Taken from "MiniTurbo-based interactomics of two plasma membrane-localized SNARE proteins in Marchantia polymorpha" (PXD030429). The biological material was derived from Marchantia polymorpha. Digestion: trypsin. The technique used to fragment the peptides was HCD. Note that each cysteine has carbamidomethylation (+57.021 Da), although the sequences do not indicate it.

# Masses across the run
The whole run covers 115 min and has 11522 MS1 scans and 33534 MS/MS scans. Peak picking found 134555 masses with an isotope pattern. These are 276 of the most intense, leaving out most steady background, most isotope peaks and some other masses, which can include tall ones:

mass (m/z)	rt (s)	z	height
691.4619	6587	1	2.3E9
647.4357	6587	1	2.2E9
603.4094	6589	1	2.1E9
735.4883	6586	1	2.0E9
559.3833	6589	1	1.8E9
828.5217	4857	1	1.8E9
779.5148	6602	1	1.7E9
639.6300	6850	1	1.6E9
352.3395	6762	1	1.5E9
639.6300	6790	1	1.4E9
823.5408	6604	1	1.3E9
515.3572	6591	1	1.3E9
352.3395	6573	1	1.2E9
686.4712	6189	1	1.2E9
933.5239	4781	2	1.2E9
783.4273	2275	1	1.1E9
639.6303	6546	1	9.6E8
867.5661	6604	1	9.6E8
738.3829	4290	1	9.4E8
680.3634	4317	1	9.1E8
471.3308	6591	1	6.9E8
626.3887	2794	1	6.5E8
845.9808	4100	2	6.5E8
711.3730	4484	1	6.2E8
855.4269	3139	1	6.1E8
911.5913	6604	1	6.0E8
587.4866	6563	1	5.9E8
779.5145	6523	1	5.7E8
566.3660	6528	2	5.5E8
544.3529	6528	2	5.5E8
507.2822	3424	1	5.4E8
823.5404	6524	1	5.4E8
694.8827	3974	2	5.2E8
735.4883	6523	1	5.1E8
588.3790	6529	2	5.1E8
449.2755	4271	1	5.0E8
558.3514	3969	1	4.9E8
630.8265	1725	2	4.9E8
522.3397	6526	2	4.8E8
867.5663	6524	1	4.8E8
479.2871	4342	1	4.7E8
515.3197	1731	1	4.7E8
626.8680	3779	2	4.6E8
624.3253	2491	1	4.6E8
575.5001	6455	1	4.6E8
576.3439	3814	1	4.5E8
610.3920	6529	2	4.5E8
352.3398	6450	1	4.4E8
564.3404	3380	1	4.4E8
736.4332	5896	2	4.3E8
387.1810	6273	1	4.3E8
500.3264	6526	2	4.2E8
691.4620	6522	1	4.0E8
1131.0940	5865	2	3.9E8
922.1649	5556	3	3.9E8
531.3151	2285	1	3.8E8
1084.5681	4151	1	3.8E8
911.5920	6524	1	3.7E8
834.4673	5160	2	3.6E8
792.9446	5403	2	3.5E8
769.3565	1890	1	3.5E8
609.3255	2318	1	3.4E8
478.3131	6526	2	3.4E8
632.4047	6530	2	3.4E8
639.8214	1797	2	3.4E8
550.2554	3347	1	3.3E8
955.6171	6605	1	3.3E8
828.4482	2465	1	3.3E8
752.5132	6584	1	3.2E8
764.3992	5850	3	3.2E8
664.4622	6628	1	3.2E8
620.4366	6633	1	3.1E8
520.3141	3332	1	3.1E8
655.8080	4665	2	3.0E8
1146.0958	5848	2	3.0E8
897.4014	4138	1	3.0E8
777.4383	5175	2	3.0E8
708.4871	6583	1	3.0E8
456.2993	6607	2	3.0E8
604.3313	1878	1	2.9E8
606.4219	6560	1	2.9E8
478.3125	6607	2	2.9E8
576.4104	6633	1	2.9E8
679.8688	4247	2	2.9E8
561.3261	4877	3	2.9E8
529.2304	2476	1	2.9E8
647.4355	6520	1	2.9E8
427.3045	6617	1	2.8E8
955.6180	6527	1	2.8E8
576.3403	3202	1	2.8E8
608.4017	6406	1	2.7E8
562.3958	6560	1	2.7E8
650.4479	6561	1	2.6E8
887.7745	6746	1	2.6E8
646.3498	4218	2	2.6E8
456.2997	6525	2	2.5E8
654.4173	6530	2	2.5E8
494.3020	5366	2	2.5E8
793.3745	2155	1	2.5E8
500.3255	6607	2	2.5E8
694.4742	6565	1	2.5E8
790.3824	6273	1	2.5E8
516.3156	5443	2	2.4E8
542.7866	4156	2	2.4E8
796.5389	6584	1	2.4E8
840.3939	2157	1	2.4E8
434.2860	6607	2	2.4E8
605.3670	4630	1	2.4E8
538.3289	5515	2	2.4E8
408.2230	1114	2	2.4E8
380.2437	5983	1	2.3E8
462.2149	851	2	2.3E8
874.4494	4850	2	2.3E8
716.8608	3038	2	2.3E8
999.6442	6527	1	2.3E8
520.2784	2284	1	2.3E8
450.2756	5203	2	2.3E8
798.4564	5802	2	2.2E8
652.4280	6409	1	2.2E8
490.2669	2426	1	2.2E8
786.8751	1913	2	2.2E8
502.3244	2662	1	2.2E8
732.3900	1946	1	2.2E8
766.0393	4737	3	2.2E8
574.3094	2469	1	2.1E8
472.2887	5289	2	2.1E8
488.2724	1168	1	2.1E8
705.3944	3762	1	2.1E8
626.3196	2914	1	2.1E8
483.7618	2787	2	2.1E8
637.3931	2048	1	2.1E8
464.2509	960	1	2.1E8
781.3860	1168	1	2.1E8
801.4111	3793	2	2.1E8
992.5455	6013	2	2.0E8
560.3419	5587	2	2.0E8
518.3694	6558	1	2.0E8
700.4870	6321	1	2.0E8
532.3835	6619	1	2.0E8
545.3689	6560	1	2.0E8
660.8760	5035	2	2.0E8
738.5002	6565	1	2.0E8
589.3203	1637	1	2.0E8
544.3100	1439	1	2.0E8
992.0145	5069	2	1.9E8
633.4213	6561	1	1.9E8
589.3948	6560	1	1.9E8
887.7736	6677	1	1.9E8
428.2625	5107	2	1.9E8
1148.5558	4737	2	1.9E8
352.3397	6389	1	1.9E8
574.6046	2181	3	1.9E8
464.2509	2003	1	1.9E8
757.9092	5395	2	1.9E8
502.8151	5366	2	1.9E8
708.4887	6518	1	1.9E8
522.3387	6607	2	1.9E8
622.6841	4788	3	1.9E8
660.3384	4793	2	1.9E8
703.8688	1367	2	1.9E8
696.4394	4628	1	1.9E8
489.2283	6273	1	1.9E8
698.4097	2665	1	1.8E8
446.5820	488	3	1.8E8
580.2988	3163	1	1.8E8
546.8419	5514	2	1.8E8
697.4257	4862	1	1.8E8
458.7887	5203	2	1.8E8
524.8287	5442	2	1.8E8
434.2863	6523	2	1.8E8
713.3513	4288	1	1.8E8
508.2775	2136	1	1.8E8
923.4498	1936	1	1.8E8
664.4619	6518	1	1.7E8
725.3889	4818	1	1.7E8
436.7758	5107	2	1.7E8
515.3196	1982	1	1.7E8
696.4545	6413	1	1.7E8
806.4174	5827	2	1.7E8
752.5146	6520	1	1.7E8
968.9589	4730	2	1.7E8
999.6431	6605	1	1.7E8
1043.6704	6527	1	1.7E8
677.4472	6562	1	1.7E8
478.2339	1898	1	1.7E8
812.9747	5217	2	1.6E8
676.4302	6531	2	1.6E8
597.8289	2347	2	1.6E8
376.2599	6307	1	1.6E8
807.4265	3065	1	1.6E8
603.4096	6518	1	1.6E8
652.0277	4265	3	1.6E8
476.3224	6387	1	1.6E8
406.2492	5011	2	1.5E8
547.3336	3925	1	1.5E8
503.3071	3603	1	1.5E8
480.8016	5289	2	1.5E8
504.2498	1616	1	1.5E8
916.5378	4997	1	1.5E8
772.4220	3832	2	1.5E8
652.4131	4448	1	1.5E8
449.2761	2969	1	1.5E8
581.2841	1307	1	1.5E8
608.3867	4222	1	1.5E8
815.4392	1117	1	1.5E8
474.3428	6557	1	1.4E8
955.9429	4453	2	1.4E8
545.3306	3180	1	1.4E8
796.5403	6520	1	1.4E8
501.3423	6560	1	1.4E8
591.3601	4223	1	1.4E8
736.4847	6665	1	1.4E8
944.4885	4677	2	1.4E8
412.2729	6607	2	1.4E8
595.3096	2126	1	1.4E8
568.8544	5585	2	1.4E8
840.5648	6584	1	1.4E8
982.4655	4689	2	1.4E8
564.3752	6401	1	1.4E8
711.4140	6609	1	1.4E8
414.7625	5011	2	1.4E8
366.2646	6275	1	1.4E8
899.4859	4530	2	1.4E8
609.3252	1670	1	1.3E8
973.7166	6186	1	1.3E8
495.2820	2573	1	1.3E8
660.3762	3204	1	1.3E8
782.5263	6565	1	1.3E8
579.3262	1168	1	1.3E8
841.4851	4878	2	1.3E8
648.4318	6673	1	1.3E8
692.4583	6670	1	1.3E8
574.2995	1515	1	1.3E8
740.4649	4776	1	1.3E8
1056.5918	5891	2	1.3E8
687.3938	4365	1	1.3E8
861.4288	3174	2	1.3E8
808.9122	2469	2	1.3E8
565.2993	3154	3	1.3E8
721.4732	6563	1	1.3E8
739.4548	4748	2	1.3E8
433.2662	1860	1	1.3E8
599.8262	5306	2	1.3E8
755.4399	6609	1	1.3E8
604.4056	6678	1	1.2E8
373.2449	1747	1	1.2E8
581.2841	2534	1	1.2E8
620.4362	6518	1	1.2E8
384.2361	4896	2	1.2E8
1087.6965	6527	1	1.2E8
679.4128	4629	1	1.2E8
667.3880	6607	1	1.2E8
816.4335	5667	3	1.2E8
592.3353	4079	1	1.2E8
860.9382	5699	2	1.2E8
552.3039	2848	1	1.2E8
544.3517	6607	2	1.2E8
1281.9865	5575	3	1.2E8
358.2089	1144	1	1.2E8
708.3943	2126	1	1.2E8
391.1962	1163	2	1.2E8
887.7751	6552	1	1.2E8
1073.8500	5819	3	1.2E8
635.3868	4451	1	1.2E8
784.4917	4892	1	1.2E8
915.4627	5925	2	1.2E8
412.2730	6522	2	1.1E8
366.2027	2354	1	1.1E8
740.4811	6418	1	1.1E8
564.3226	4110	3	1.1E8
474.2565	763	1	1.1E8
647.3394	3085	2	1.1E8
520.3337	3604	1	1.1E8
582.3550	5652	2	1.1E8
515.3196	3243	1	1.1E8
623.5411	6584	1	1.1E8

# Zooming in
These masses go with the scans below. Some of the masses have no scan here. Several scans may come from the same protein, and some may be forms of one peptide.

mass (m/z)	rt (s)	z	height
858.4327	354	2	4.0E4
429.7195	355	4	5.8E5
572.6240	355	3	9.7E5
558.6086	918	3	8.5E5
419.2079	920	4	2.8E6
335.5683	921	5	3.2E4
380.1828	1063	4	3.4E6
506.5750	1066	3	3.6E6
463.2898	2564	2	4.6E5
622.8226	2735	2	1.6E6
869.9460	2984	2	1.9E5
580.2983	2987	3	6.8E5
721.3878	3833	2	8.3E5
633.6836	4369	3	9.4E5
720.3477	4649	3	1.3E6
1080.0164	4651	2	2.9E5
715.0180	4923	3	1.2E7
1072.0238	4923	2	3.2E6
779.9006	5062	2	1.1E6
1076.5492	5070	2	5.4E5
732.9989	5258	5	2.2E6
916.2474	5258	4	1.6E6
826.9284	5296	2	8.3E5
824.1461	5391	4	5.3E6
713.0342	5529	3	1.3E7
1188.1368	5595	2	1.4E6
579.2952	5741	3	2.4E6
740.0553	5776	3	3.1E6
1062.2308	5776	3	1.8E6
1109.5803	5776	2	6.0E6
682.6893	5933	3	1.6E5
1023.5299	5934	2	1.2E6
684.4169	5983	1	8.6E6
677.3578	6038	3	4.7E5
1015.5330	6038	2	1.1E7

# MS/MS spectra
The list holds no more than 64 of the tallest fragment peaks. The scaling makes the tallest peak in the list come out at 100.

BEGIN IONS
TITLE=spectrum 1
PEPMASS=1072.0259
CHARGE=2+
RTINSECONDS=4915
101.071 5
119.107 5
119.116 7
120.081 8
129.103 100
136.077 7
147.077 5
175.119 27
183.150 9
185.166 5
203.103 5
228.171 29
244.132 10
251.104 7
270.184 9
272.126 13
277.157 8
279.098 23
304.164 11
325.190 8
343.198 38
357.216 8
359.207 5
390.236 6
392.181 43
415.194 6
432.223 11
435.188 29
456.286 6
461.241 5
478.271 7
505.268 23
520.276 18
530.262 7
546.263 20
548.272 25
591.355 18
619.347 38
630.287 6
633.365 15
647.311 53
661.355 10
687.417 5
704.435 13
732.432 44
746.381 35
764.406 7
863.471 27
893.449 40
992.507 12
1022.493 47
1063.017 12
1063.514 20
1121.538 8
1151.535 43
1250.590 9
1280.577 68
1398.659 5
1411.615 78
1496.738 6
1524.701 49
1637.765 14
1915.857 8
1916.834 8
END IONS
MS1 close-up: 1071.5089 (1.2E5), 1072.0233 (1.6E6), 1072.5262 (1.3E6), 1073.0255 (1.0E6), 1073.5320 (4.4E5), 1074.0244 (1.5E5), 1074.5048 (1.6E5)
Interpreted peaks:
175.119 → y(1) +R
304.164 → y(2) +E
432.223 → y(3) +Q
546.263 → y(4) +N
647.311 → y(5) +T
746.381 → y(6) +V
893.449 → y(7) +F
1022.493 → y(8) +E
1151.535 → y(9) +E
1280.577 → y(10) +E
1411.615 → y(11) +M
1524.701 → y(12) +L
228.171 → b(2) +VK
343.198 → b(3) +D
619.347 → b(5) +YL
732.432 → b(6) +L
863.471 → b(7) +M
992.507 → b(8) +E
1250.590 → b(10) +EE
1496.738 → b(12) +FV
415.194 → y(3)-NH3
630.287 → y(5)-NH3
325.190 → b(3)-H2O
591.355 → a(5)
704.435 → a(6)
1063.017 → prec-H2O++
1063.514 → prec-NH3++
244.132 → KD internal
251.104 → DY-CO internal
277.157 → YL internal
279.098 → DY internal
392.181 → DYL internal
505.268 → DYLL internal
520.276 → KDYL internal
101.071 → immonium Q
120.081 → immonium F
136.077 → immonium Y
First choice: VKDYLLMEEEFVTNQER (firm, 98%)
Protein: AAA+ ATPase domain-containing protein (AXG93_1952s1040, A0A176WL91)

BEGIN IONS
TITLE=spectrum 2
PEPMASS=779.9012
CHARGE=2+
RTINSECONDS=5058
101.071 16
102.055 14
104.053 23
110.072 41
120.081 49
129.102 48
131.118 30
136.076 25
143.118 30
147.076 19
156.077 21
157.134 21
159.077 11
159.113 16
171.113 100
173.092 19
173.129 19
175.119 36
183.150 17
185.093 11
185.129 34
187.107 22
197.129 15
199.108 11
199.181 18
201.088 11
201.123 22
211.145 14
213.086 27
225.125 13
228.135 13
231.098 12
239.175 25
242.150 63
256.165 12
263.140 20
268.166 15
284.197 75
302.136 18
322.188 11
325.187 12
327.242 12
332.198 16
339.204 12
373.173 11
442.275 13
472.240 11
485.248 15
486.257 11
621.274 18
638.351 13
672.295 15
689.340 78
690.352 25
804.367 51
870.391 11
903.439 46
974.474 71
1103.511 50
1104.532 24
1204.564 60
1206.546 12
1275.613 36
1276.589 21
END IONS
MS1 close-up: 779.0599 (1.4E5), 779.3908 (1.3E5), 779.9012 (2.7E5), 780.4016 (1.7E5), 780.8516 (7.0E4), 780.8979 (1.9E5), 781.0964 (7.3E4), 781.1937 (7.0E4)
Interpreted peaks:
175.119 → y(1) +R
322.188 → y(2) +F
485.248 → y(3) +Y
689.340 → y(5) +GF
804.367 → y(6) +D
903.439 → y(7) +V
974.474 → y(8) +A
1103.511 → y(9) +E
1204.564 → y(10) +T
1275.613 → y(11) +A
171.113 → b(2) +VA
284.197 → b(3) +L
638.351 → b(7)-H2O
143.118 → a(2)
157.134 → AL-CO internal
173.092 → AT internal
185.129 → AL internal
201.088 → EA internal
213.086 → TE-H2O internal
231.098 → TE internal
256.165 → ALA internal
302.136 → ATE internal
373.173 → ATEA internal
102.055 → immonium E
120.081 → immonium F
136.076 → immonium Y
First choice: VALATEAVDGFYFR (firm, 99%)
Protein: Metallo-beta-lactamase domain-containing protein (AXG93_3960s1260, A0A176VJW4)

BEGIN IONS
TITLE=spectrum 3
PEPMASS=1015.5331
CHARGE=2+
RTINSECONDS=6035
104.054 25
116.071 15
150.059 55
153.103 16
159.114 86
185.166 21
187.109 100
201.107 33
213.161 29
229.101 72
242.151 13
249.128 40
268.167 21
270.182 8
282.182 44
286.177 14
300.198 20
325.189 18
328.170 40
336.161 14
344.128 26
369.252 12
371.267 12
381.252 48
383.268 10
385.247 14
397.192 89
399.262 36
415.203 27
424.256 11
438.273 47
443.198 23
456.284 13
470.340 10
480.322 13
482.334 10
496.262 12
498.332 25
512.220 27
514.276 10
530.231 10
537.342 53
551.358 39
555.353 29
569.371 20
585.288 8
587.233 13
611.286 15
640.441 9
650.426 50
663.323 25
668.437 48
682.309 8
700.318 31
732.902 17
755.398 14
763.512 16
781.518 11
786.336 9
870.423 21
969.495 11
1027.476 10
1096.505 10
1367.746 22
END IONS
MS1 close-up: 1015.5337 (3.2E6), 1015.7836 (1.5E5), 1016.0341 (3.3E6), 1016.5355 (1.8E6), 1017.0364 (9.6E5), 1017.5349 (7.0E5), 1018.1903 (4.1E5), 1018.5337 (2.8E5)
Interpreted peaks:
150.059 → y(1) +M
249.128 → y(2) +V
336.161 → y(3) +S
663.323 → y(6) +PMV
213.161 → b(2) +VL
399.262 → b(4) +SV
498.332 → b(5) +V
555.353 → b(6) +G
668.437 → b(7) +I
781.518 → b(8) +L
1367.746 → b(13)
282.182 → b(3)-H2O
381.252 → b(4)-H2O
480.322 → b(5)-H2O
537.342 → b(6)-H2O
650.426 → b(7)-H2O
763.512 → b(8)-H2O
185.166 → a(2)
371.267 → a(4)
640.441 → a(7)
268.167 → SVV-H2O internal
270.182 → VGI internal
286.177 → SVV internal
328.170 → PMV internal
344.128 → DPM internal
369.252 → VVGI internal
383.268 → VGIL internal
415.203 → PMVS internal
443.198 → VDPM internal
514.276 → PMVSV internal
104.054 → immonium M
First choice: VLSVVGILQDEVDPMVSVM (firm, 99%)
Protein: AAA+ ATPase domain-containing protein (AXG93_1952s1040, A0A176WL91)

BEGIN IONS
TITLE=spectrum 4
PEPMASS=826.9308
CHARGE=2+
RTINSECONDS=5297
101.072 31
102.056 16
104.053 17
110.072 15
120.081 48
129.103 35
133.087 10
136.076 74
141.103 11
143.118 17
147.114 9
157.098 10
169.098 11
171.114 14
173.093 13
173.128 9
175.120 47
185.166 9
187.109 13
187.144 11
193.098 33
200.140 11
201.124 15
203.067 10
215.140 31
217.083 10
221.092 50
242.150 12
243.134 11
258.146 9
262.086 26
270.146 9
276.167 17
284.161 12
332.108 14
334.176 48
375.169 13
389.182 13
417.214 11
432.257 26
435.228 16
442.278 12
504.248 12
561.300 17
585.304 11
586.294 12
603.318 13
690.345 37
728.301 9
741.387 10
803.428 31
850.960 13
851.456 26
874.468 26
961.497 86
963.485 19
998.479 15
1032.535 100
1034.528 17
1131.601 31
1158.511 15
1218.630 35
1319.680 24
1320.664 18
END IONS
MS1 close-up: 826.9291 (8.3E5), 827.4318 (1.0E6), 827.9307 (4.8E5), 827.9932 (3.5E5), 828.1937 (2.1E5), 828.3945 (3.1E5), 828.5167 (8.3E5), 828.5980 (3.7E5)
Interpreted peaks:
175.120 → y(1) +R
276.167 → y(2) +T
432.257 → y(4) +GV
561.300 → y(5) +E
690.345 → y(6) +E
803.428 → y(7) +I
874.468 → y(8) +A
961.497 → y(9) +S
1032.535 → y(10) +A
1131.601 → y(11) +V
1218.630 → y(12) +S
1319.680 → y(13) +T
221.092 → b(2) +GY
334.176 → b(3) +L
435.228 → b(4) +T
417.214 → b(4)-H2O
504.248 → b(5)-H2O
603.318 → b(6)-H2O
193.098 → a(2)
129.103 → GV-CO internal
143.118 → VA-CO internal
157.098 → GV internal
169.098 → SV-H2O internal
171.114 → VA internal
173.128 → VT-CO internal
187.109 → SV internal
187.144 → LT-CO internal
201.124 → VT internal
215.140 → LT internal
243.134 → IE internal
258.146 → SVA internal
102.056 → immonium E
136.076 → immonium Y
First choice: GYLTSVASAIEEGVTR (firm, 99%)
Protein: Uncharacterized protein (AXG93_221s1050, A0A176VLW4)

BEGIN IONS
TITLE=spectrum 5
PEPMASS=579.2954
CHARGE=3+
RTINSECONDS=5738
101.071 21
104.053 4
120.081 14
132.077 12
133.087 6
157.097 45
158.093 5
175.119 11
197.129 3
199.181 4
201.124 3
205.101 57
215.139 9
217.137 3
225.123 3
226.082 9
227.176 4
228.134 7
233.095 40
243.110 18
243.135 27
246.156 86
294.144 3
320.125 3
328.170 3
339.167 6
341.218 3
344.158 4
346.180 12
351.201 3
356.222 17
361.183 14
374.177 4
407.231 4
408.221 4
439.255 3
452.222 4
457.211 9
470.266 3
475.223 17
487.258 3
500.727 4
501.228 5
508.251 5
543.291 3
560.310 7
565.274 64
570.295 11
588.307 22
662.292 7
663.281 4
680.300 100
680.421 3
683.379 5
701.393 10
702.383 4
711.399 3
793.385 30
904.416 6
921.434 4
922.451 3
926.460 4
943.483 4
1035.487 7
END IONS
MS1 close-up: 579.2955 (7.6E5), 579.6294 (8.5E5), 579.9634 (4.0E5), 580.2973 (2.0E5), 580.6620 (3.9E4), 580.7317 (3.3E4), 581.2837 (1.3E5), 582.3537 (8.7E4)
Interpreted peaks:
175.119 → y(1) +R
246.156 → y(2) +A
361.183 → y(3) +D
508.251 → y(4) +F
565.274 → y(5) +G
680.300 → y(6) +D
793.385 → y(7) +L
1035.487 → y(9) +NQ
233.095 → b(2) +TM
346.180 → b(3) +L
475.223 → b(4) +E
588.307 → b(5) +L
701.393 → b(6) +L
158.093 → y(1)-NH3
344.158 → y(3)-NH3
662.292 → y(6)-H2O
904.416 → y(8)-NH3
452.222 → y(8)-H2O++
328.170 → b(3)-H2O
457.211 → b(4)-H2O
570.295 → b(5)-H2O
683.379 → b(6)-H2O
926.460 → b(8)-NH3
205.101 → a(2)
560.310 → a(5)
199.181 → LL-CO internal
215.139 → LE-CO internal
225.123 → LE-H2O internal
227.176 → LL internal
228.134 → LN internal
243.110 → NQ internal
243.135 → LE internal
320.125 → DGF internal
341.218 → LLN internal
374.177 → MLE internal
487.258 → MLEL internal
101.071 → immonium Q
104.053 → immonium M
120.081 → immonium F
First choice: TMLELLNQLDGFDAR (firm, 99%)
Protein: AAA+ ATPase domain-containing protein (AXG93_1952s1040, A0A176WL91)

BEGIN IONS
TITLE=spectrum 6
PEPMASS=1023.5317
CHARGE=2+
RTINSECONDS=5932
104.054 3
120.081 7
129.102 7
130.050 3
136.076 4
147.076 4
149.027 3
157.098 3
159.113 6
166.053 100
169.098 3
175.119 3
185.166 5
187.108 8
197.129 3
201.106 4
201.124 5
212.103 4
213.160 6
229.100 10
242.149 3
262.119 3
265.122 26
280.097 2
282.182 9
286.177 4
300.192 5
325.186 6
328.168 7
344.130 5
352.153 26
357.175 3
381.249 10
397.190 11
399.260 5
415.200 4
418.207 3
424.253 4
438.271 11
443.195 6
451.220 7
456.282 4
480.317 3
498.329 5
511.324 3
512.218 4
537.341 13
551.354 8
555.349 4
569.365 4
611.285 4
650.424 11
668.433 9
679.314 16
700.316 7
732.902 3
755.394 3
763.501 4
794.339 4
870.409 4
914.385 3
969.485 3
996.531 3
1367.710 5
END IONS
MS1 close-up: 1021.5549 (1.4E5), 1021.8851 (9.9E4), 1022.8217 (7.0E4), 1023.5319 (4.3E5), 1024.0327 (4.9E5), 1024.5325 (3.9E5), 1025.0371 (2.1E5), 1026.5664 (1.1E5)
Compared with scan 3, this peptide measures about 16.00 Da heavier. Shared peaks include that scan's b(2), b(4), b(5), b(6) and b(7). Moved by the same mass: that scan's y(1) to 166.053, y(2) to 265.122, y(3) to 352.153, y(6) to 679.314.
Interpreted peaks:
166.053 → y(1) +M[+15.9949]
265.122 → y(2) +V
352.153 → y(3) +S
451.220 → y(4) +V
679.314 → y(6) +PM
794.339 → y(7) +D
213.160 → b(2) +VL
300.192 → b(3) +S
399.260 → b(4) +V
498.329 → b(5) +V
555.349 → b(6) +G
668.433 → b(7) +I
201.124 → y(2)-CH4SO
282.182 → b(3)-H2O
381.249 → b(4)-H2O
480.317 → b(5)-H2O
537.341 → b(6)-H2O
650.424 → b(7)-H2O
763.501 → b(8)-H2O
185.166 → a(2)
129.102 → VG-CO internal
157.098 → VG internal
159.113 → SV-CO internal
169.098 → SV-H2O internal
187.108 → SV internal
201.106 → PM-CO internal
229.100 → PM internal
242.149 → LQ internal
286.177 → SVV internal
328.168 → PMV internal
344.130 → DPM internal
357.175 → LQD internal
415.200 → PMVS internal
443.195 → VDPM internal
104.054 → immonium M
First choice: VLSVVGILQDEVDPMVSVM[+15.9949] (firm, 99%)
Protein: AAA+ ATPase domain-containing protein (AXG93_1952s1040, A0A176WL91)

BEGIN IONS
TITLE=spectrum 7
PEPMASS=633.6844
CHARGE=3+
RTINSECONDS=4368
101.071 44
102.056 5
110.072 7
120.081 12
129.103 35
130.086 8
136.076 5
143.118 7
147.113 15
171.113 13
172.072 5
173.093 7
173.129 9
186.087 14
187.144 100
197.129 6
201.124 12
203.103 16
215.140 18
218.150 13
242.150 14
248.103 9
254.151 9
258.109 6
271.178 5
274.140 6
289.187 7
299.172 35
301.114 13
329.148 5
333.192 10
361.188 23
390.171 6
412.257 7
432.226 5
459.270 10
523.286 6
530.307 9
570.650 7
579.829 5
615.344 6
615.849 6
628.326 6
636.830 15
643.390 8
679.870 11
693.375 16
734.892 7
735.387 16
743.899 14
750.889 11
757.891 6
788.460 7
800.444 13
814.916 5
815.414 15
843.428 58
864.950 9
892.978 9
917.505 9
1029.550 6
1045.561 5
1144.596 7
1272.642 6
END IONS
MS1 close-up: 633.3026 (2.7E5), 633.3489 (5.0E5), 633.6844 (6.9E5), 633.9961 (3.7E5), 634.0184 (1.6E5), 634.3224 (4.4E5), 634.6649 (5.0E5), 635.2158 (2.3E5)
Interpreted peaks:
147.113 → y(1) +K
218.150 → y(2) +A
289.187 → y(3) +A
788.460 → y(8)
917.505 → y(9) +E
1045.561 → y(10) +Q
523.286 → y(10)++
579.829 → y(11)++ +L
615.344 → y(12)++ +A
679.870 → y(13)++ +E
743.899 → y(14)++ +Q
800.444 → y(15)++ +L
892.978 → y(17)++ +GQ
171.113 → b(2) +LG
299.172 → b(3) +Q
412.257 → b(4) +L
129.103 → y(1)-H2O
130.086 → y(1)-NH3
201.124 → y(2)-NH3
734.892 → y(14)-H2O++
735.387 → y(14)-NH3++
143.118 → a(2)
271.178 → a(3)
242.150 → VAA internal
329.148 → QEA internal
101.071 → immonium Q
102.056 → immonium E
615.849 → y(12)++ 13C
First choice: LGQLQEALQEANKSVAAK with an M+1 precursor (firm, 99%)
Protein: Metallo-beta-lactamase domain-containing protein (AXG93_3960s1260, A0A176VJW4)

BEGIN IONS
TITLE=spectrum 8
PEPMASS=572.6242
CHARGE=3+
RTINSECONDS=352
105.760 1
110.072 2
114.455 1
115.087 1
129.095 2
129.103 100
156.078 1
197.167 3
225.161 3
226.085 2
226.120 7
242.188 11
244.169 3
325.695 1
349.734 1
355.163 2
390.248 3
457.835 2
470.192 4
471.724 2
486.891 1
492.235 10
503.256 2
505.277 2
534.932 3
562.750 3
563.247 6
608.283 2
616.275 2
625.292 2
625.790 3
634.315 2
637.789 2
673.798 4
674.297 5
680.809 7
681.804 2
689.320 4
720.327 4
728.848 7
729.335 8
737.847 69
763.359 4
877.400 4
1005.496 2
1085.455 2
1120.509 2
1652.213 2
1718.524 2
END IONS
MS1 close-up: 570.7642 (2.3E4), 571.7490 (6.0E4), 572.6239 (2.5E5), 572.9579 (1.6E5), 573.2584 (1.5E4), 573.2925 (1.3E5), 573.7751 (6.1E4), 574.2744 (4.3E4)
Interpreted peaks:
390.248 → y(3) +RSK
505.277 → y(4) +D
634.315 → y(5) +E
763.359 → y(6) +E
877.400 → y(7) +N
1005.496 → y(8) +K
503.256 → y(8)++
625.292 → y(10)++ +ED
689.320 → y(11)++ +Q
737.847 → y(12)++ +P
492.235 → y(12)+++
534.932 → y(13)+++ +K
242.188 → b(2) +LK
129.103 → y(1)-H2O
616.275 → y(10)-H2O++
680.809 → y(11)-NH3++
728.848 → y(12)-H2O++
729.335 → y(12)-NH3++
225.161 → b(2)-NH3
226.120 → PQ internal
355.163 → PQE internal
470.192 → PQED internal
First choice: LKPQEDKNEEDRSK (firm, 99%)
Protein: AAA+ ATPase domain-containing protein (AXG93_1952s1040, A0A176WL91)

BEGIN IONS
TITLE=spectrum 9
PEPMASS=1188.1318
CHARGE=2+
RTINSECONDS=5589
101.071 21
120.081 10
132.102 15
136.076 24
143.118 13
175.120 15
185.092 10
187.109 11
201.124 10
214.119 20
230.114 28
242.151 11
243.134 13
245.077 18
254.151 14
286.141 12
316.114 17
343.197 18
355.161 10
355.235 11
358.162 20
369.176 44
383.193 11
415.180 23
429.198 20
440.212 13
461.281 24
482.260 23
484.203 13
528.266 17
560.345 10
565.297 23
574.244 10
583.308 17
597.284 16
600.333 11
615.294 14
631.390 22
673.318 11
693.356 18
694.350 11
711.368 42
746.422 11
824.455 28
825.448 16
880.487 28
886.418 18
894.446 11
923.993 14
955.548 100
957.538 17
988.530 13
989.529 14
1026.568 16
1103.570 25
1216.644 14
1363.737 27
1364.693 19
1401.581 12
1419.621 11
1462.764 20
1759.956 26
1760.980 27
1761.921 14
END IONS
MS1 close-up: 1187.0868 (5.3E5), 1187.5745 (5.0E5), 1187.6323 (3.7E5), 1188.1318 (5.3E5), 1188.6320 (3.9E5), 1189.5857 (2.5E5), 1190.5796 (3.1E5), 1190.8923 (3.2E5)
Interpreted peaks:
175.120 → y(1) +R
461.281 → y(4) +GTK
560.345 → y(5) +V
631.390 → y(6) +A
746.422 → y(7) +D
988.530 → y(9) +EI
1103.570 → y(10) +D
1216.644 → y(11) +I
1363.737 → y(12) +F
1462.764 → y(13) +V
1759.956 → y(16) +PSI
880.487 → y(16)++
923.993 → y(17)++ +S
286.141 → b(3) +VAD
415.180 → b(4) +E
528.266 → b(5) +L
615.294 → b(6) +S
597.284 → b(6)-H2O
694.350 → b(7)-H2O
894.446 → b(9)-H2O
143.118 → a(2)
316.114 → ADE internal
358.162 → DEL internal
429.198 → ADEL internal
120.081 → immonium F
989.529 → y(9) 13C
First choice: VADELSPSIVFIDEIDAVGTKR with an M+1 precursor (firm, 99%)
Protein: AAA+ ATPase domain-containing protein (AXG93_1952s1040, A0A176WL91)

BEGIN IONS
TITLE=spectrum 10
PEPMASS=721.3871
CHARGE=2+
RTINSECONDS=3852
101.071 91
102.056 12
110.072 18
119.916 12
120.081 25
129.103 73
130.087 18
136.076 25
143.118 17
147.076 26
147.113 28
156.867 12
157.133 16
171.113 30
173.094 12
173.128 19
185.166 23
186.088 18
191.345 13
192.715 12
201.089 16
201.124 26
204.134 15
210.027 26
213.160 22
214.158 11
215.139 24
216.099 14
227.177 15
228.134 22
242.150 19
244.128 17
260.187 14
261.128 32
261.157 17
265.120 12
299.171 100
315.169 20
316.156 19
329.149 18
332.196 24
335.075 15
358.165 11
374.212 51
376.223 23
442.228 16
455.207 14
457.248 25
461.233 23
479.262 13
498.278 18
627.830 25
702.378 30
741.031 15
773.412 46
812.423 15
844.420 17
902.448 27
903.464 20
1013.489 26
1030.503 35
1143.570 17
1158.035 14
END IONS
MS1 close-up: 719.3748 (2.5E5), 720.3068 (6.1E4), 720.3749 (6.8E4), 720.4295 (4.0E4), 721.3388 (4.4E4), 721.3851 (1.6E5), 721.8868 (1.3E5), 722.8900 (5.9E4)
Interpreted peaks:
147.113 → y(1) +K
261.157 → y(2) +N
332.196 → y(3) +A
461.233 → y(4) +E
702.378 → y(6) +LQ
773.412 → y(7) +A
902.448 → y(8) +E
1030.503 → y(9) +Q
171.113 → b(2) +LG
299.171 → b(3) +Q
129.103 → y(1)-H2O
130.087 → y(1)-NH3
244.128 → y(2)-NH3
315.169 → y(3)-NH3
1013.489 → y(9)-NH3
627.830 → y(11)-NH3++
143.118 → a(2)
442.228 → LQEA internal
101.071 → immonium Q
102.056 → immonium E
First choice: LGQLQEALQEANK (firm, 99%)
Protein: Metallo-beta-lactamase domain-containing protein (AXG93_3960s1260, A0A176VJW4)

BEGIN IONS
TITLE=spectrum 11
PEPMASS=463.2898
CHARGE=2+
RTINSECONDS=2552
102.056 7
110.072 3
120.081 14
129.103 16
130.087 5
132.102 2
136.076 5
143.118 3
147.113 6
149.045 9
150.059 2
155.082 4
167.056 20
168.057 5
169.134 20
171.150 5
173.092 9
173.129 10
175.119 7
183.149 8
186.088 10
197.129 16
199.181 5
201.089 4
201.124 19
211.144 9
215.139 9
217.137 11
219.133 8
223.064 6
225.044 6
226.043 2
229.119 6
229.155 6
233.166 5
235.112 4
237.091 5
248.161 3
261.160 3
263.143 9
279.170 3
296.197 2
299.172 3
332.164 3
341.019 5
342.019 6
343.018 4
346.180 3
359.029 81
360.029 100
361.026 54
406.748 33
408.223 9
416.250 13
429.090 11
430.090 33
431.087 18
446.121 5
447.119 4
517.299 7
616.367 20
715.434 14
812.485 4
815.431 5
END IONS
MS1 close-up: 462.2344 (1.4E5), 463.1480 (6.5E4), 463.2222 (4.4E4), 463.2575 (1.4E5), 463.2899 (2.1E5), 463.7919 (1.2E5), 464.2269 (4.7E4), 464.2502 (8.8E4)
Interpreted peaks:
147.113 → y(1) +K
248.161 → y(2) +T
416.250 → y(4) +PA
517.299 → y(5) +T
616.367 → y(6) +V
715.434 → y(7) +V
812.485 → y(8) +P
406.748 → y(8)++
211.144 → b(2) +LP
129.103 → y(1)-H2O
130.087 → y(1)-NH3
183.149 → a(2)
First choice: LPVVTPATK (firm, 98%)
Protein: AAA+ ATPase domain-containing protein (AXG93_1952s1040, A0A176WL91)

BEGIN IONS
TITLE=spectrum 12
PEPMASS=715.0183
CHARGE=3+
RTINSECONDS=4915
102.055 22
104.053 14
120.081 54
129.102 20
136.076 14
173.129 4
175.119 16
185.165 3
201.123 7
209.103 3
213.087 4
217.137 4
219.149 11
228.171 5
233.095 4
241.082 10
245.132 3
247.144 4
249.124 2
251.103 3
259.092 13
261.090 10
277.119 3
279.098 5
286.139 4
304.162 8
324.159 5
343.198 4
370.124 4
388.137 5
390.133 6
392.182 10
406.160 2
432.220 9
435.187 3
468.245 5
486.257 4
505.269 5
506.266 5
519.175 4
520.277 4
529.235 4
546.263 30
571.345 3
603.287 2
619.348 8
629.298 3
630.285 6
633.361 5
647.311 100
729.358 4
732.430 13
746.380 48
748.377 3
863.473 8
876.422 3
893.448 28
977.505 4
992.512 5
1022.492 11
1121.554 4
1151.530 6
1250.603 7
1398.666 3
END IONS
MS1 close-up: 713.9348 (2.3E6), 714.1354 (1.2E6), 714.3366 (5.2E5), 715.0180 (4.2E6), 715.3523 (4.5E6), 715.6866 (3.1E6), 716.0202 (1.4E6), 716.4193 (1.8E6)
The same neutral mass as scan 1, at another charge and at about the same time. Shared peaks include scan 1's y(2), y(3), y(4), y(5), y(6), y(7), y(8) and y(9).
Interpreted peaks:
175.119 → y(1) +R
304.162 → y(2) +E
432.220 → y(3) +Q
546.263 → y(4) +N
647.311 → y(5) +T
324.159 → y(5)++
746.380 → y(6) +V
893.448 → y(7) +F
1022.492 → y(8) +E
1151.530 → y(9) +E
228.171 → b(2) +VK
343.198 → b(3) +D
506.266 → b(4) +Y
619.348 → b(5) +L
732.430 → b(6) +L
863.473 → b(7) +M
992.512 → b(8) +E
1121.554 → b(9) +E
1250.603 → b(10) +E
529.235 → y(4)-NH3
629.298 → y(5)-H2O
630.285 → y(5)-NH3
729.358 → y(6)-NH3
876.422 → y(7)-NH3
173.129 → VT-CO internal
201.123 → VT internal
217.137 → LM-CO internal
219.149 → FV-CO internal
233.095 → ME-CO internal
241.082 → EE-H2O internal
245.132 → LM internal
247.144 → FV internal
249.124 → EF-CO internal
251.103 → DY-CO internal
259.092 → EE internal
261.090 → ME internal
277.119 → EF internal
279.098 → DY internal
370.124 → EEE-H2O internal
388.137 → EEE internal
390.133 → MEE internal
392.182 → DYL internal
406.160 → EEF internal
505.269 → DYLL internal
519.175 → MEEE internal
520.277 → KDYL internal
102.055 → immonium E
104.053 → immonium M
120.081 → immonium F
136.076 → immonium Y
First choice: VKDYLLMEEEFVTNQER (firm, 98%)
Protein: AAA+ ATPase domain-containing protein (AXG93_1952s1040, A0A176WL91)

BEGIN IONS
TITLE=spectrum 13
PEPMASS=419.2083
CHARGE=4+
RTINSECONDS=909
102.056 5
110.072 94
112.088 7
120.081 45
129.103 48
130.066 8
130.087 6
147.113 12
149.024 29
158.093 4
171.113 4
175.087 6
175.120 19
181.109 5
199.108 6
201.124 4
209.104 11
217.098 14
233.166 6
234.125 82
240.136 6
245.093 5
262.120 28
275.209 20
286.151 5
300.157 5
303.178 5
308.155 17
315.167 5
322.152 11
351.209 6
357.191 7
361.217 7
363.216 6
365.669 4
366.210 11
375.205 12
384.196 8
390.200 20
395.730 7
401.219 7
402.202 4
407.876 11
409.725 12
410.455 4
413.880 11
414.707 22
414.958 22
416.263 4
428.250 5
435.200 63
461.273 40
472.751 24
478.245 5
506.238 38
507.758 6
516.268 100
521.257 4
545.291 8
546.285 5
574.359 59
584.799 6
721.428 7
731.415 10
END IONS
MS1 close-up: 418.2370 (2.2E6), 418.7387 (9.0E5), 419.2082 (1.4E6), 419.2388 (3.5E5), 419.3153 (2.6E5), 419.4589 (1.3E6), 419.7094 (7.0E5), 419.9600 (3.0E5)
Interpreted peaks:
175.120 → y(1) +R
303.178 → y(2) +Q
416.263 → y(3) +I
351.209 → y(5)++ +RE
472.751 → y(8)++ +GGE
516.268 → y(9)++ +S
584.799 → y(10)++ +H
390.200 → y(10)+++
413.880 → y(11)+++ +A
435.200 → b(3) +RYD
506.238 → b(4) +A
322.152 → b(5)++ +H
365.669 → b(6)++ +S
158.093 → y(1)-NH3
286.151 → y(2)-NH3
507.758 → y(9)-NH3++
478.245 → a(4)
414.707 → prec-H2O++++
414.958 → prec-NH3++++
181.109 → AH-CO internal
209.104 → AH internal
102.056 → immonium E
110.072 → immonium H
112.088 → immonium R-NH3
First choice: RYDAHSGGEREIQR (firm, 99%)
Protein: AAA+ ATPase domain-containing protein (AXG93_1952s1040, A0A176WL91)

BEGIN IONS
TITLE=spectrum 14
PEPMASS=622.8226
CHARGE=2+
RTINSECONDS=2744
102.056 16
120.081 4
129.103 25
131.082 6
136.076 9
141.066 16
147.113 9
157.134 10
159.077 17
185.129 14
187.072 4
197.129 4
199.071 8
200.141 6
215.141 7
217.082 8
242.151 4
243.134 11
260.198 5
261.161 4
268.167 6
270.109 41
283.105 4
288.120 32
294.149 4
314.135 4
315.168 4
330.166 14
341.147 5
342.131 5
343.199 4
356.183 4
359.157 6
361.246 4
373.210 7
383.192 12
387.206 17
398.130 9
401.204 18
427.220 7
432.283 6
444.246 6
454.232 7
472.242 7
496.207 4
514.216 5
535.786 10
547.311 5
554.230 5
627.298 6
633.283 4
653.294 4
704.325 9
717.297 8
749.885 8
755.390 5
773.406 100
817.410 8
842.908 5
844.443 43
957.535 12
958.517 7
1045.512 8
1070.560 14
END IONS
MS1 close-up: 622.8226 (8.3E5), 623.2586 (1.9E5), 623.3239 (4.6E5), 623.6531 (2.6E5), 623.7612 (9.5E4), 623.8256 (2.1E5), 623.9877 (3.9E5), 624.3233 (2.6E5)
Interpreted peaks:
147.113 → y(1) +K
260.198 → y(2) +L
361.246 → y(3) +T
432.283 → y(4) +A
547.311 → y(5) +D
773.406 → y(7) +PE
387.206 → y(7)++
844.443 → y(8) +A
957.535 → y(9) +L
159.077 → b(2) +AS
288.120 → b(3) +E
401.204 → b(4) +L
472.242 → b(5) +A
129.103 → y(1)-H2O
330.166 → y(6)-NH3++
755.390 → y(7)-H2O
141.066 → b(2)-H2O
270.109 → b(3)-H2O
383.192 → b(4)-H2O
454.232 → b(5)-H2O
131.082 → a(2)
373.210 → a(4)
444.246 → a(5)
157.134 → LA-CO internal
185.129 → LA internal
187.072 → DA internal
197.129 → TL-H2O internal
199.071 → SE-H2O internal
215.141 → TL internal
217.082 → SE internal
243.134 → EL internal
342.131 → PED internal
514.216 → PEDAT internal
627.298 → PEDATL internal
102.056 → immonium E
First choice: ASELAPEDATLK (firm, 99%)
Protein: Metallo-beta-lactamase domain-containing protein (AXG93_3960s1260, A0A176VJW4)

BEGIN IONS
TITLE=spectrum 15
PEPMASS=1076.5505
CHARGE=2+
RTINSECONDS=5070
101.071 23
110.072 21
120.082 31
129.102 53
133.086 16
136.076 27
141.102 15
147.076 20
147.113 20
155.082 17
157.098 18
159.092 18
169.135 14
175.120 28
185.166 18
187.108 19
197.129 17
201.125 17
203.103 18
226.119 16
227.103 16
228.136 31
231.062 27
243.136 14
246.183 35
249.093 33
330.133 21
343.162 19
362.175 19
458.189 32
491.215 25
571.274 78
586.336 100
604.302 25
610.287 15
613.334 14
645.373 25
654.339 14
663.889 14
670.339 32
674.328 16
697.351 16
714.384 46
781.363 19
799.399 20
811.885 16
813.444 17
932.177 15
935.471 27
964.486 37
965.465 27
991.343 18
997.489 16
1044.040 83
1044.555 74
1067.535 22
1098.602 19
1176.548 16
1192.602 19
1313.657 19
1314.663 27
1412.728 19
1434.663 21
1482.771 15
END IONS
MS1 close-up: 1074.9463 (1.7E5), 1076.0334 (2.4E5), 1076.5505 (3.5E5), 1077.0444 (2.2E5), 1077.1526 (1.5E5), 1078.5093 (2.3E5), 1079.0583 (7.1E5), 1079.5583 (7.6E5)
Interpreted peaks:
147.113 → y(1) +K
246.183 → y(2) +V
645.373 → y(6)
964.486 → y(9) +GFD
1192.602 → y(11) +LD
249.093 → b(2) +TM[+15.9949]
362.175 → b(3) +L
491.215 → b(4) +E
604.302 → b(5) +L
129.102 → y(1)-H2O
1044.040 → prec-CH4SO++
1067.535 → prec-NH3++
101.071 → immonium Q
120.082 → immonium F
First choice: TM[+15.9949]LELLNQLDGFDARGDVK with an M+1 precursor (good, 90%)
Protein: AAA+ ATPase domain-containing protein (AXG93_1952s1040, A0A176WL91)

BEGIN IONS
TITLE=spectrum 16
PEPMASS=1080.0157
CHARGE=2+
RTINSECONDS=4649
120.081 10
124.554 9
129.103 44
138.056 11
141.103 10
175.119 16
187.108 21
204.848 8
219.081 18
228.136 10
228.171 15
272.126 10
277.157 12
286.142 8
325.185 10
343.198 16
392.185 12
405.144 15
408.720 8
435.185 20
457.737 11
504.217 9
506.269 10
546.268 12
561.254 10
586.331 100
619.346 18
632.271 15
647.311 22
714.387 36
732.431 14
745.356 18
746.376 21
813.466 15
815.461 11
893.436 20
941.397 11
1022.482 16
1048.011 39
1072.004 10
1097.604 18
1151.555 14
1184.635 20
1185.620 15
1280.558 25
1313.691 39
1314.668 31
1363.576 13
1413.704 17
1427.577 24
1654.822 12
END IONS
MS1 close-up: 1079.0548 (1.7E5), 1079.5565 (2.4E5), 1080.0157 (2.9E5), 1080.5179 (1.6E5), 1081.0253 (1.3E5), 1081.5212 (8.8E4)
Relative to scan 1, the neutral mass is about 15.98 Da heavier. Recurring here: that scan's y(1), y(4), y(5), y(6), y(7), y(8), y(9) and y(10).
Interpreted peaks:
175.119 → y(1) +R
546.268 → y(4) +NQE
647.311 → y(5) +T
746.376 → y(6) +V
893.436 → y(7) +F
1022.482 → y(8) +E
1151.555 → y(9) +E
1280.558 → y(10) +E
228.171 → b(2) +VK
343.198 → b(3) +D
506.269 → b(4) +Y
619.346 → b(5) +L
732.431 → b(6) +L
632.271 → y(10)-NH3++
325.185 → b(3)-H2O
392.185 → DYL internal
120.081 → immonium F
First choice: VKDYLLM[+15.9949]EEEFVTNQER (firm, 99%)
Protein: AAA+ ATPase domain-containing protein (AXG93_1952s1040, A0A176WL91)

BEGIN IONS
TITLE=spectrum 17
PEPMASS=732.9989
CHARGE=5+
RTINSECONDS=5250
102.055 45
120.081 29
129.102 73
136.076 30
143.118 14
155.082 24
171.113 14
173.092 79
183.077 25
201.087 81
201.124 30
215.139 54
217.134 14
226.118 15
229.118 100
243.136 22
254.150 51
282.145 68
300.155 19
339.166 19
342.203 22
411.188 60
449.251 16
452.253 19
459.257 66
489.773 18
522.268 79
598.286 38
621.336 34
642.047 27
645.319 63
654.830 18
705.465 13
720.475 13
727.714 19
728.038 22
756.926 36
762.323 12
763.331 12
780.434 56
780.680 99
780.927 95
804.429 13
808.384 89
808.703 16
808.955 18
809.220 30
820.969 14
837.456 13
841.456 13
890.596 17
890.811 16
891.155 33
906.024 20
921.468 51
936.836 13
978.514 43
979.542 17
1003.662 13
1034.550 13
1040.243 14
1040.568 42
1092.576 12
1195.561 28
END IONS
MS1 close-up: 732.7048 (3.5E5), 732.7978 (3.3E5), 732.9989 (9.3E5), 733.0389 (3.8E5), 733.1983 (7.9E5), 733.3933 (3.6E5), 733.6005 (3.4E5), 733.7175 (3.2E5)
Interpreted peaks:
459.257 → y(5)
645.319 → y(7) +GE
808.384 → y(8) +Y
921.468 → y(9) +L
1034.550 → y(10) +I
756.926 → y(15)++
820.969 → y(16)++ +K
906.024 → y(18)++ +GI
642.047 → y(19)+++ +I
890.811 → y(25)+++
201.087 → b(2) +EA
300.155 → b(3) +V
129.102 → y(1)-H2O
183.077 → b(2)-H2O
282.145 → b(3)-H2O
411.188 → b(4)-H2O
102.055 → a(1)
173.092 → a(2)
342.203 → VEL internal
449.251 → PLTH internal
136.076 → immonium Y
First choice: EAVELPLTHPELYEDIGIKPPKGVILYGEPGTGK with an M+1 precursor (good, 90%)
Protein: AAA+ ATPase domain-containing protein (AXG93_1952s1040, A0A176WL91)

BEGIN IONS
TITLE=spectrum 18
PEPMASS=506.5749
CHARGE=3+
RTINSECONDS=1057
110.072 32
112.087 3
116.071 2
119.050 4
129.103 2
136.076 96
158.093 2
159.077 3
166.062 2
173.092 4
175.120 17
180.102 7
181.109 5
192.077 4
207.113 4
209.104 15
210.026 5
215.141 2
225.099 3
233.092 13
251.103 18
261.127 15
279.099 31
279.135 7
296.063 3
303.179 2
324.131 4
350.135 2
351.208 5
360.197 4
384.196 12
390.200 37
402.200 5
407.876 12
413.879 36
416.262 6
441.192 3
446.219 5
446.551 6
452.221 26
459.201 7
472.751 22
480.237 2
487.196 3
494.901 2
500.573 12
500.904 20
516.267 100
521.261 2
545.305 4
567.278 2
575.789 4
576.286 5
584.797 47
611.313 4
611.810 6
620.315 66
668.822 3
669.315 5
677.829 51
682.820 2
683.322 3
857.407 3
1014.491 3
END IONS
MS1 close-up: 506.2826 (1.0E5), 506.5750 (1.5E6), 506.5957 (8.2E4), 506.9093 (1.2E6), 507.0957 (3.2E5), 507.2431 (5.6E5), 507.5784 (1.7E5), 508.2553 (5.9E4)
Against scan 13, the neutral mass is about 156.10 Da lighter. The peaks in common include that scan's y(2), y(3), y(5)++, y(8)++, y(9)++, y(10)++, y(10)+++ and y(11)+++. Shifted by that mass: that scan's b(3) to 279.099 (b(2) here), b(4) to 350.135 (b(3) here).
Interpreted peaks:
175.120 → y(1) +R
303.179 → y(2) +Q
416.262 → y(3) +I
545.305 → y(4) +E
351.208 → y(5)++ +R
472.751 → y(8)++ +GGE
516.267 → y(9)++ +S
584.797 → y(10)++ +H
390.200 → y(10)+++
620.315 → y(11)++ +A
413.879 → y(11)+++
677.829 → y(12)++ +D
452.221 → y(12)+++
279.099 → b(2) +YD
350.135 → b(3) +A
487.196 → b(4) +H
158.093 → y(1)-NH3
1014.491 → y(9)-NH3
575.789 → y(10)-H2O++
576.286 → y(10)-NH3++
611.313 → y(11)-H2O++
668.822 → y(12)-H2O++
669.315 → y(12)-NH3++
251.103 → a(2)
459.201 → a(4)
500.573 → prec-H2O+++
500.904 → prec-NH3+++
181.109 → AH-CO internal
209.104 → AH internal
225.099 → HS internal
324.131 → DAH internal
110.072 → immonium H
112.087 → immonium R-NH3
136.076 → immonium Y
First choice: YDAHSGGEREIQR (firm, 99%)
Protein: AAA+ ATPase domain-containing protein (AXG93_1952s1040, A0A176WL91)

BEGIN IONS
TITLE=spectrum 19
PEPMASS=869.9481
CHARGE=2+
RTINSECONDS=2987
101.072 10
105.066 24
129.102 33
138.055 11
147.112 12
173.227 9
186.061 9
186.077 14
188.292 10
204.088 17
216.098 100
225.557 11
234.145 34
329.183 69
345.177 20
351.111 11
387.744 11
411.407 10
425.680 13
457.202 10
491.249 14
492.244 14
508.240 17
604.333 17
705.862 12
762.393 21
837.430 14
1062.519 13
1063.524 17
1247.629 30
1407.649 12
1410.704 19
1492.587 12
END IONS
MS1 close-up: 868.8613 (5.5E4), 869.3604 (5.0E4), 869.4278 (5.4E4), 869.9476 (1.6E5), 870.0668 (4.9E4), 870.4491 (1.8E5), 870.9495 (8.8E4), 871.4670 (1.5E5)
Interpreted peaks:
147.112 → y(1) +K
234.145 → y(2) +S
491.249 → y(4) +QE
604.333 → y(5) +I
1062.519 → y(9)
1247.629 → y(11) +GK
1410.704 → y(12) +Y
705.862 → y(12)++
762.393 → y(13)++ +L
216.098 → b(2) +SQ
329.183 → b(3) +L
492.244 → b(4) +Y
129.102 → y(1)-H2O
345.177 → y(3)-H2O
101.072 → immonium Q
1063.524 → y(9) 13C
First choice: SQLYGKTEEVIQESK (firm, 99%)
Protein: Uncharacterized protein (AXG93_221s1050, A0A176VLW4)

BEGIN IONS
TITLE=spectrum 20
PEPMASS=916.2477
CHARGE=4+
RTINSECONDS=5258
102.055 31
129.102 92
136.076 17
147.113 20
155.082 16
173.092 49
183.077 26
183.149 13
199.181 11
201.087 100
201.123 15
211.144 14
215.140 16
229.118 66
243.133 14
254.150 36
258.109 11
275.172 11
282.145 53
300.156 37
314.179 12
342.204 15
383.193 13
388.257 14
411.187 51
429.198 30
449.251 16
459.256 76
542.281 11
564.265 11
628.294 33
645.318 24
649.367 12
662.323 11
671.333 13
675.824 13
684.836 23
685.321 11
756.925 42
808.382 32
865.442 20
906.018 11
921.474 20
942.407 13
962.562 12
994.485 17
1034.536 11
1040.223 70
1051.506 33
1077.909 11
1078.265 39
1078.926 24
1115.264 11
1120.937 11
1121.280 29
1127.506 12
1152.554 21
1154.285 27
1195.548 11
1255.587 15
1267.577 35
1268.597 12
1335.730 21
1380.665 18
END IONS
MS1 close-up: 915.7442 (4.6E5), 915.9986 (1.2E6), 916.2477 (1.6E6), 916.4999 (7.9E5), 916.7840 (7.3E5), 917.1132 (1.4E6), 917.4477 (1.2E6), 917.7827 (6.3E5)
Interpreted peaks:
147.113 → y(1) +K
459.256 → y(5)
645.318 → y(7) +GE
808.382 → y(8) +Y
921.474 → y(9) +L
1034.536 → y(10) +I
756.925 → y(15)++
906.018 → y(18)++ +GIK
962.562 → y(19)++ +I
1335.730 → y(25)++
1040.223 → y(29)+++
1077.909 → y(30)+++ +L
1120.937 → y(31)+++ +E
201.087 → b(2) +EA
300.156 → b(3) +V
429.198 → b(4) +E
542.281 → b(5) +L
129.102 → y(1)-H2O
628.294 → y(7)-NH3
183.077 → b(2)-H2O
282.145 → b(3)-H2O
411.187 → b(4)-H2O
102.055 → a(1)
173.092 → a(2)
155.082 → PG internal
183.149 → LP-CO internal
201.123 → VE-CO internal
211.144 → LP internal
215.140 → LT internal
229.118 → VE internal
243.133 → EL internal
342.204 → VEL internal
449.251 → PLTH internal
136.076 → immonium Y
1121.280 → y(31)+++ 13C
First choice: EAVELPLTHPELYEDIGIKPPKGVILYGEPGTGK with an M+2 precursor (good, 90%)
Protein: AAA+ ATPase domain-containing protein (AXG93_1952s1040, A0A176WL91)

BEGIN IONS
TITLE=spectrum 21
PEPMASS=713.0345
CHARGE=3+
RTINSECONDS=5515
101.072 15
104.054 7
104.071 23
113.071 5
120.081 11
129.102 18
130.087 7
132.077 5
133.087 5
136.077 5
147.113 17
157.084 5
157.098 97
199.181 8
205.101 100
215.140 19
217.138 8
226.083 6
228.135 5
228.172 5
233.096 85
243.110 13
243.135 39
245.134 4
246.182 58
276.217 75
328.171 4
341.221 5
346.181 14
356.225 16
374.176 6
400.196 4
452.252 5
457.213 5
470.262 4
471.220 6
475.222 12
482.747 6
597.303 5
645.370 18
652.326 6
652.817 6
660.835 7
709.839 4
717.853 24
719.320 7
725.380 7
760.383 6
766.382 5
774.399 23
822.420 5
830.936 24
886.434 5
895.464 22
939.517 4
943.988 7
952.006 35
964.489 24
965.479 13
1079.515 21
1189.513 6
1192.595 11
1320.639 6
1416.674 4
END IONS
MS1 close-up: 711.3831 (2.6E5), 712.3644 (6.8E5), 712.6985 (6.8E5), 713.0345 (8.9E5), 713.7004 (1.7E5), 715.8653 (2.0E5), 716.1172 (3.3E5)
Interpreted peaks:
147.113 → y(1) +K
246.182 → y(2) +V
645.370 → y(6)
964.489 → y(9) +GFD
482.747 → y(9)++
1079.515 → y(10) +D
1192.595 → y(11) +L
1320.639 → y(12) +Q
660.835 → y(12)++
717.853 → y(13)++ +N
774.399 → y(14)++ +L
830.936 → y(15)++ +L
895.464 → y(16)++ +E
952.006 → y(17)++ +L
233.096 → b(2) +TM
346.181 → b(3) +L
475.222 → b(4) +E
129.102 → y(1)-H2O
130.087 → y(1)-NH3
228.172 → y(2)-H2O
652.326 → y(12)-NH3++
1416.674 → y(13)-H2O
822.420 → y(15)-NH3++
328.171 → b(3)-H2O
457.213 → b(4)-H2O
205.101 → a(2)
215.140 → LE-CO internal
217.138 → ML-CO internal
228.135 → LN internal
243.110 → NQ internal
243.135 → LE internal
245.134 → ML internal
341.221 → LLN internal
374.176 → MLE internal
400.196 → DARG internal
470.262 → ELLN internal
471.220 → NQLD internal
101.072 → immonium Q
104.054 → immonium M
120.081 → immonium F
First choice: TMLELLNQLDGFDARGDVK with an M+2 precursor (firm, 99%)
Protein: AAA+ ATPase domain-containing protein (AXG93_1952s1040, A0A176WL91)

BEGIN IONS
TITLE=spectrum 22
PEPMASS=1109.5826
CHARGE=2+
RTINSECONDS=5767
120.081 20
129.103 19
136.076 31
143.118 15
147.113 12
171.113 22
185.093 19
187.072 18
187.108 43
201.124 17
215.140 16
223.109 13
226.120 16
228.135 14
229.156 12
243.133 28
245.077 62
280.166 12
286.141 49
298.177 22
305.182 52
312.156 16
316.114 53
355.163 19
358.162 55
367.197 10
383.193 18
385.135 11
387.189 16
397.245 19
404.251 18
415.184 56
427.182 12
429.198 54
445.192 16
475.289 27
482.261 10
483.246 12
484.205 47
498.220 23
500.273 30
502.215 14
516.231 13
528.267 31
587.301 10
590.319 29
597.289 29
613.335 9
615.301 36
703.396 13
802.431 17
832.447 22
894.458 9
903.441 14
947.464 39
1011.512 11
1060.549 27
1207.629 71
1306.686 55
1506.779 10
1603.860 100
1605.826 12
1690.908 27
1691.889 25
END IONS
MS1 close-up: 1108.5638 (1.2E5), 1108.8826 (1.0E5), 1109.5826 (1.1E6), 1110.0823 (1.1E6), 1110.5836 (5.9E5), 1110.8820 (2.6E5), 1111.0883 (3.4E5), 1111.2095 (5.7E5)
Interpreted peaks:
147.113 → y(1) +K
305.182 → y(3) +GT
404.251 → y(4) +V
475.289 → y(5) +A
590.319 → y(6) +D
703.396 → y(7) +I
832.447 → y(8) +E
947.464 → y(9) +D
1060.549 → y(10) +I
1207.629 → y(11) +F
1306.686 → y(12) +V
1603.860 → y(15) +PSI
802.431 → y(15)++
1690.908 → y(16) +S
171.113 → b(2) +VA
286.141 → b(3) +D
415.184 → b(4) +E
528.267 → b(5) +L
615.301 → b(6) +S
129.103 → y(1)-H2O
597.289 → b(6)-H2O
894.458 → b(9)-H2O
143.118 → a(2)
387.189 → a(4)
500.273 → a(5)
587.301 → a(6)
185.093 → SP internal
187.072 → AD internal
201.124 → LS internal
215.140 → EL-CO internal
228.135 → AVG internal
243.133 → EL internal
245.077 → DE internal
280.166 → LSP-H2O internal
298.177 → LSP internal
316.114 → ADE internal
358.162 → DEL internal
397.245 → PSIV internal
429.198 → ADEL internal
445.192 → DELS internal
120.081 → immonium F
First choice: VADELSPSIVFIDEIDAVGTK (firm, 99%)
Protein: AAA+ ATPase domain-containing protein (AXG93_1952s1040, A0A176WL91)

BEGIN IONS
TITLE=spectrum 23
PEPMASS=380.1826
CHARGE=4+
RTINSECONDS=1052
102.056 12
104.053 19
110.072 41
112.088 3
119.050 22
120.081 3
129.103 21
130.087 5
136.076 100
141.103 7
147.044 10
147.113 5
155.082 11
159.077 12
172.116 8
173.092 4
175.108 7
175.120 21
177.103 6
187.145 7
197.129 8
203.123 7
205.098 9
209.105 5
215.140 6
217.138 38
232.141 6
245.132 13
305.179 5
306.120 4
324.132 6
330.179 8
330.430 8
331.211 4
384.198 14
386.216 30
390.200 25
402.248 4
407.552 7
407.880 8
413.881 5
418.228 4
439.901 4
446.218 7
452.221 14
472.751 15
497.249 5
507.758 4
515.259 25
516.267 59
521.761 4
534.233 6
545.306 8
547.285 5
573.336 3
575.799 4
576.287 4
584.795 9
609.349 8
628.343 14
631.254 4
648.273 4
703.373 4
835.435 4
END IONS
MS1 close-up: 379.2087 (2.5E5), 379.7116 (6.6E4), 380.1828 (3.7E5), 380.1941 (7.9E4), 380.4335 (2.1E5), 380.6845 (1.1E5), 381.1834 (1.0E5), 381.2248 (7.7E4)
Same neutral mass as scan 18, in a different charge state and at about the same time. The peaks in common include scan 18's y(1), y(4), y(8)++, y(9)++, y(10)++, y(10)+++, y(11)+++ and y(12)+++.
Interpreted peaks:
175.120 → y(1) +R
545.306 → y(4) +EIQ
472.751 → y(8)++
516.267 → y(9)++ +S
584.795 → y(10)++ +H
390.200 → y(10)+++
413.881 → y(11)+++ +A
452.221 → y(12)+++ +D
631.254 → b(6)
507.758 → y(9)-NH3++
576.287 → y(10)-NH3++
209.105 → AH internal
324.132 → DAH internal
102.056 → immonium E
110.072 → immonium H
112.088 → immonium R-NH3
136.076 → immonium Y
First choice: YDAHSGGEREIQR (firm, 99%)
Protein: AAA+ ATPase domain-containing protein (AXG93_1952s1040, A0A176WL91)

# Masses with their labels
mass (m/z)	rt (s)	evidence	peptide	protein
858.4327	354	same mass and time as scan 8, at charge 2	LKPQEDKNEEDRSK	AAA+ ATPase domain-containing protein (A0A176WL91)
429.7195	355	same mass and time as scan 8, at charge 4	LKPQEDKNEEDRSK	AAA+ ATPase domain-containing protein (A0A176WL91)
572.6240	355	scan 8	LKPQEDKNEEDRSK	AAA+ ATPase domain-containing protein (A0A176WL91)
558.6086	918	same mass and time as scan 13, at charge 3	RYDAHSGGEREIQR	AAA+ ATPase domain-containing protein (A0A176WL91)
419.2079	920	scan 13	RYDAHSGGEREIQR	AAA+ ATPase domain-containing protein (A0A176WL91)
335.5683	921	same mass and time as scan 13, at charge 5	RYDAHSGGEREIQR	AAA+ ATPase domain-containing protein (A0A176WL91)
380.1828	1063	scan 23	YDAHSGGEREIQR	AAA+ ATPase domain-containing protein (A0A176WL91)
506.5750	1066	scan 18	YDAHSGGEREIQR	AAA+ ATPase domain-containing protein (A0A176WL91)
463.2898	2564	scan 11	LPVVTPATK	AAA+ ATPase domain-containing protein (A0A176WL91)
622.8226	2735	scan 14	ASELAPEDATLK	Metallo-beta-lactamase domain-containing protein (A0A176VJW4)
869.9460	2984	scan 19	SQLYGKTEEVIQESK	Uncharacterized protein (A0A176VLW4)
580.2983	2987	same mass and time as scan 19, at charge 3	SQLYGKTEEVIQESK	Uncharacterized protein (A0A176VLW4)
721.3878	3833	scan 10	LGQLQEALQEANK	Metallo-beta-lactamase domain-containing protein (A0A176VJW4)
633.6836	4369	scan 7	LGQLQEALQEANKSVAAK with an M+1 precursor	Metallo-beta-lactamase domain-containing protein (A0A176VJW4)
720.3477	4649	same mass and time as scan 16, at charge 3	VKDYLLM[+15.9949]EEEFVTNQER	AAA+ ATPase domain-containing protein (A0A176WL91)
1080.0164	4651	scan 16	VKDYLLM[+15.9949]EEEFVTNQER	AAA+ ATPase domain-containing protein (A0A176WL91)
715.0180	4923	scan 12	VKDYLLMEEEFVTNQER	AAA+ ATPase domain-containing protein (A0A176WL91)
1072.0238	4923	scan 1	VKDYLLMEEEFVTNQER	AAA+ ATPase domain-containing protein (A0A176WL91)
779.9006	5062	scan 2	VALATEAVDGFYFR	Metallo-beta-lactamase domain-containing protein (A0A176VJW4)
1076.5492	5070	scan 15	TM[+15.9949]LELLNQLDGFDARGDVK with an M+1 precursor	AAA+ ATPase domain-containing protein (A0A176WL91)
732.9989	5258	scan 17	EAVELPLTHPELYEDIGIKPPKGVILYGEPGTGK with an M+1 precursor	AAA+ ATPase domain-containing protein (A0A176WL91)
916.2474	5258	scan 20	EAVELPLTHPELYEDIGIKPPKGVILYGEPGTGK with an M+2 precursor	AAA+ ATPase domain-containing protein (A0A176WL91)
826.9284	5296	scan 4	GYLTSVASAIEEGVTR	Uncharacterized protein (A0A176VLW4)
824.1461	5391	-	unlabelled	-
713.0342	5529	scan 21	TMLELLNQLDGFDARGDVK with an M+2 precursor	AAA+ ATPase domain-containing protein (A0A176WL91)
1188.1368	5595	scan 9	VADELSPSIVFIDEIDAVGTKR with an M+1 precursor	AAA+ ATPase domain-containing protein (A0A176WL91)
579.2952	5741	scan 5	TMLELLNQLDGFDAR	AAA+ ATPase domain-containing protein (A0A176WL91)
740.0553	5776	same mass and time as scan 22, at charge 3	VADELSPSIVFIDEIDAVGTK	AAA+ ATPase domain-containing protein (A0A176WL91)
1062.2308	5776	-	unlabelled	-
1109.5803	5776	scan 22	VADELSPSIVFIDEIDAVGTK	AAA+ ATPase domain-containing protein (A0A176WL91)
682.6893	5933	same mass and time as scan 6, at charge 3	VLSVVGILQDEVDPMVSVM[+15.9949]	AAA+ ATPase domain-containing protein (A0A176WL91)
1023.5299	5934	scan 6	VLSVVGILQDEVDPMVSVM[+15.9949]	AAA+ ATPase domain-containing protein (A0A176WL91)
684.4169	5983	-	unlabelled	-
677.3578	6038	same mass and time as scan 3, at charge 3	VLSVVGILQDEVDPMVSVM	AAA+ ATPase domain-containing protein (A0A176WL91)
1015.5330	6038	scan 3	VLSVVGILQDEVDPMVSVM	AAA+ ATPase domain-containing protein (A0A176WL91)

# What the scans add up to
- Scans 1, 3, 5, 6, 8, 9, 11, 12, 13, 15, 16, 17, 18, 20, 21, 22 and 23: 11 peptides of AAA+ ATPase domain-containing protein (AXG93_1952s1040, A0A176WL91). These scans cover residues 53-61, 72-102, 160-178, 203-236 and 277-330 of its 444 residues.
- Scans 2, 7, 10 and 14: 4 peptides of Metallo-beta-lactamase domain-containing protein (AXG93_3960s1260, A0A176VJW4). These scans cover residues 54-71, 101-112 and 115-128 of its 375 residues.
- Scans 4 and 19: 2 peptides of Uncharacterized protein (AXG93_221s1050, A0A176VLW4). These scans cover residues 98-113 and 121-135 of its 188 residues.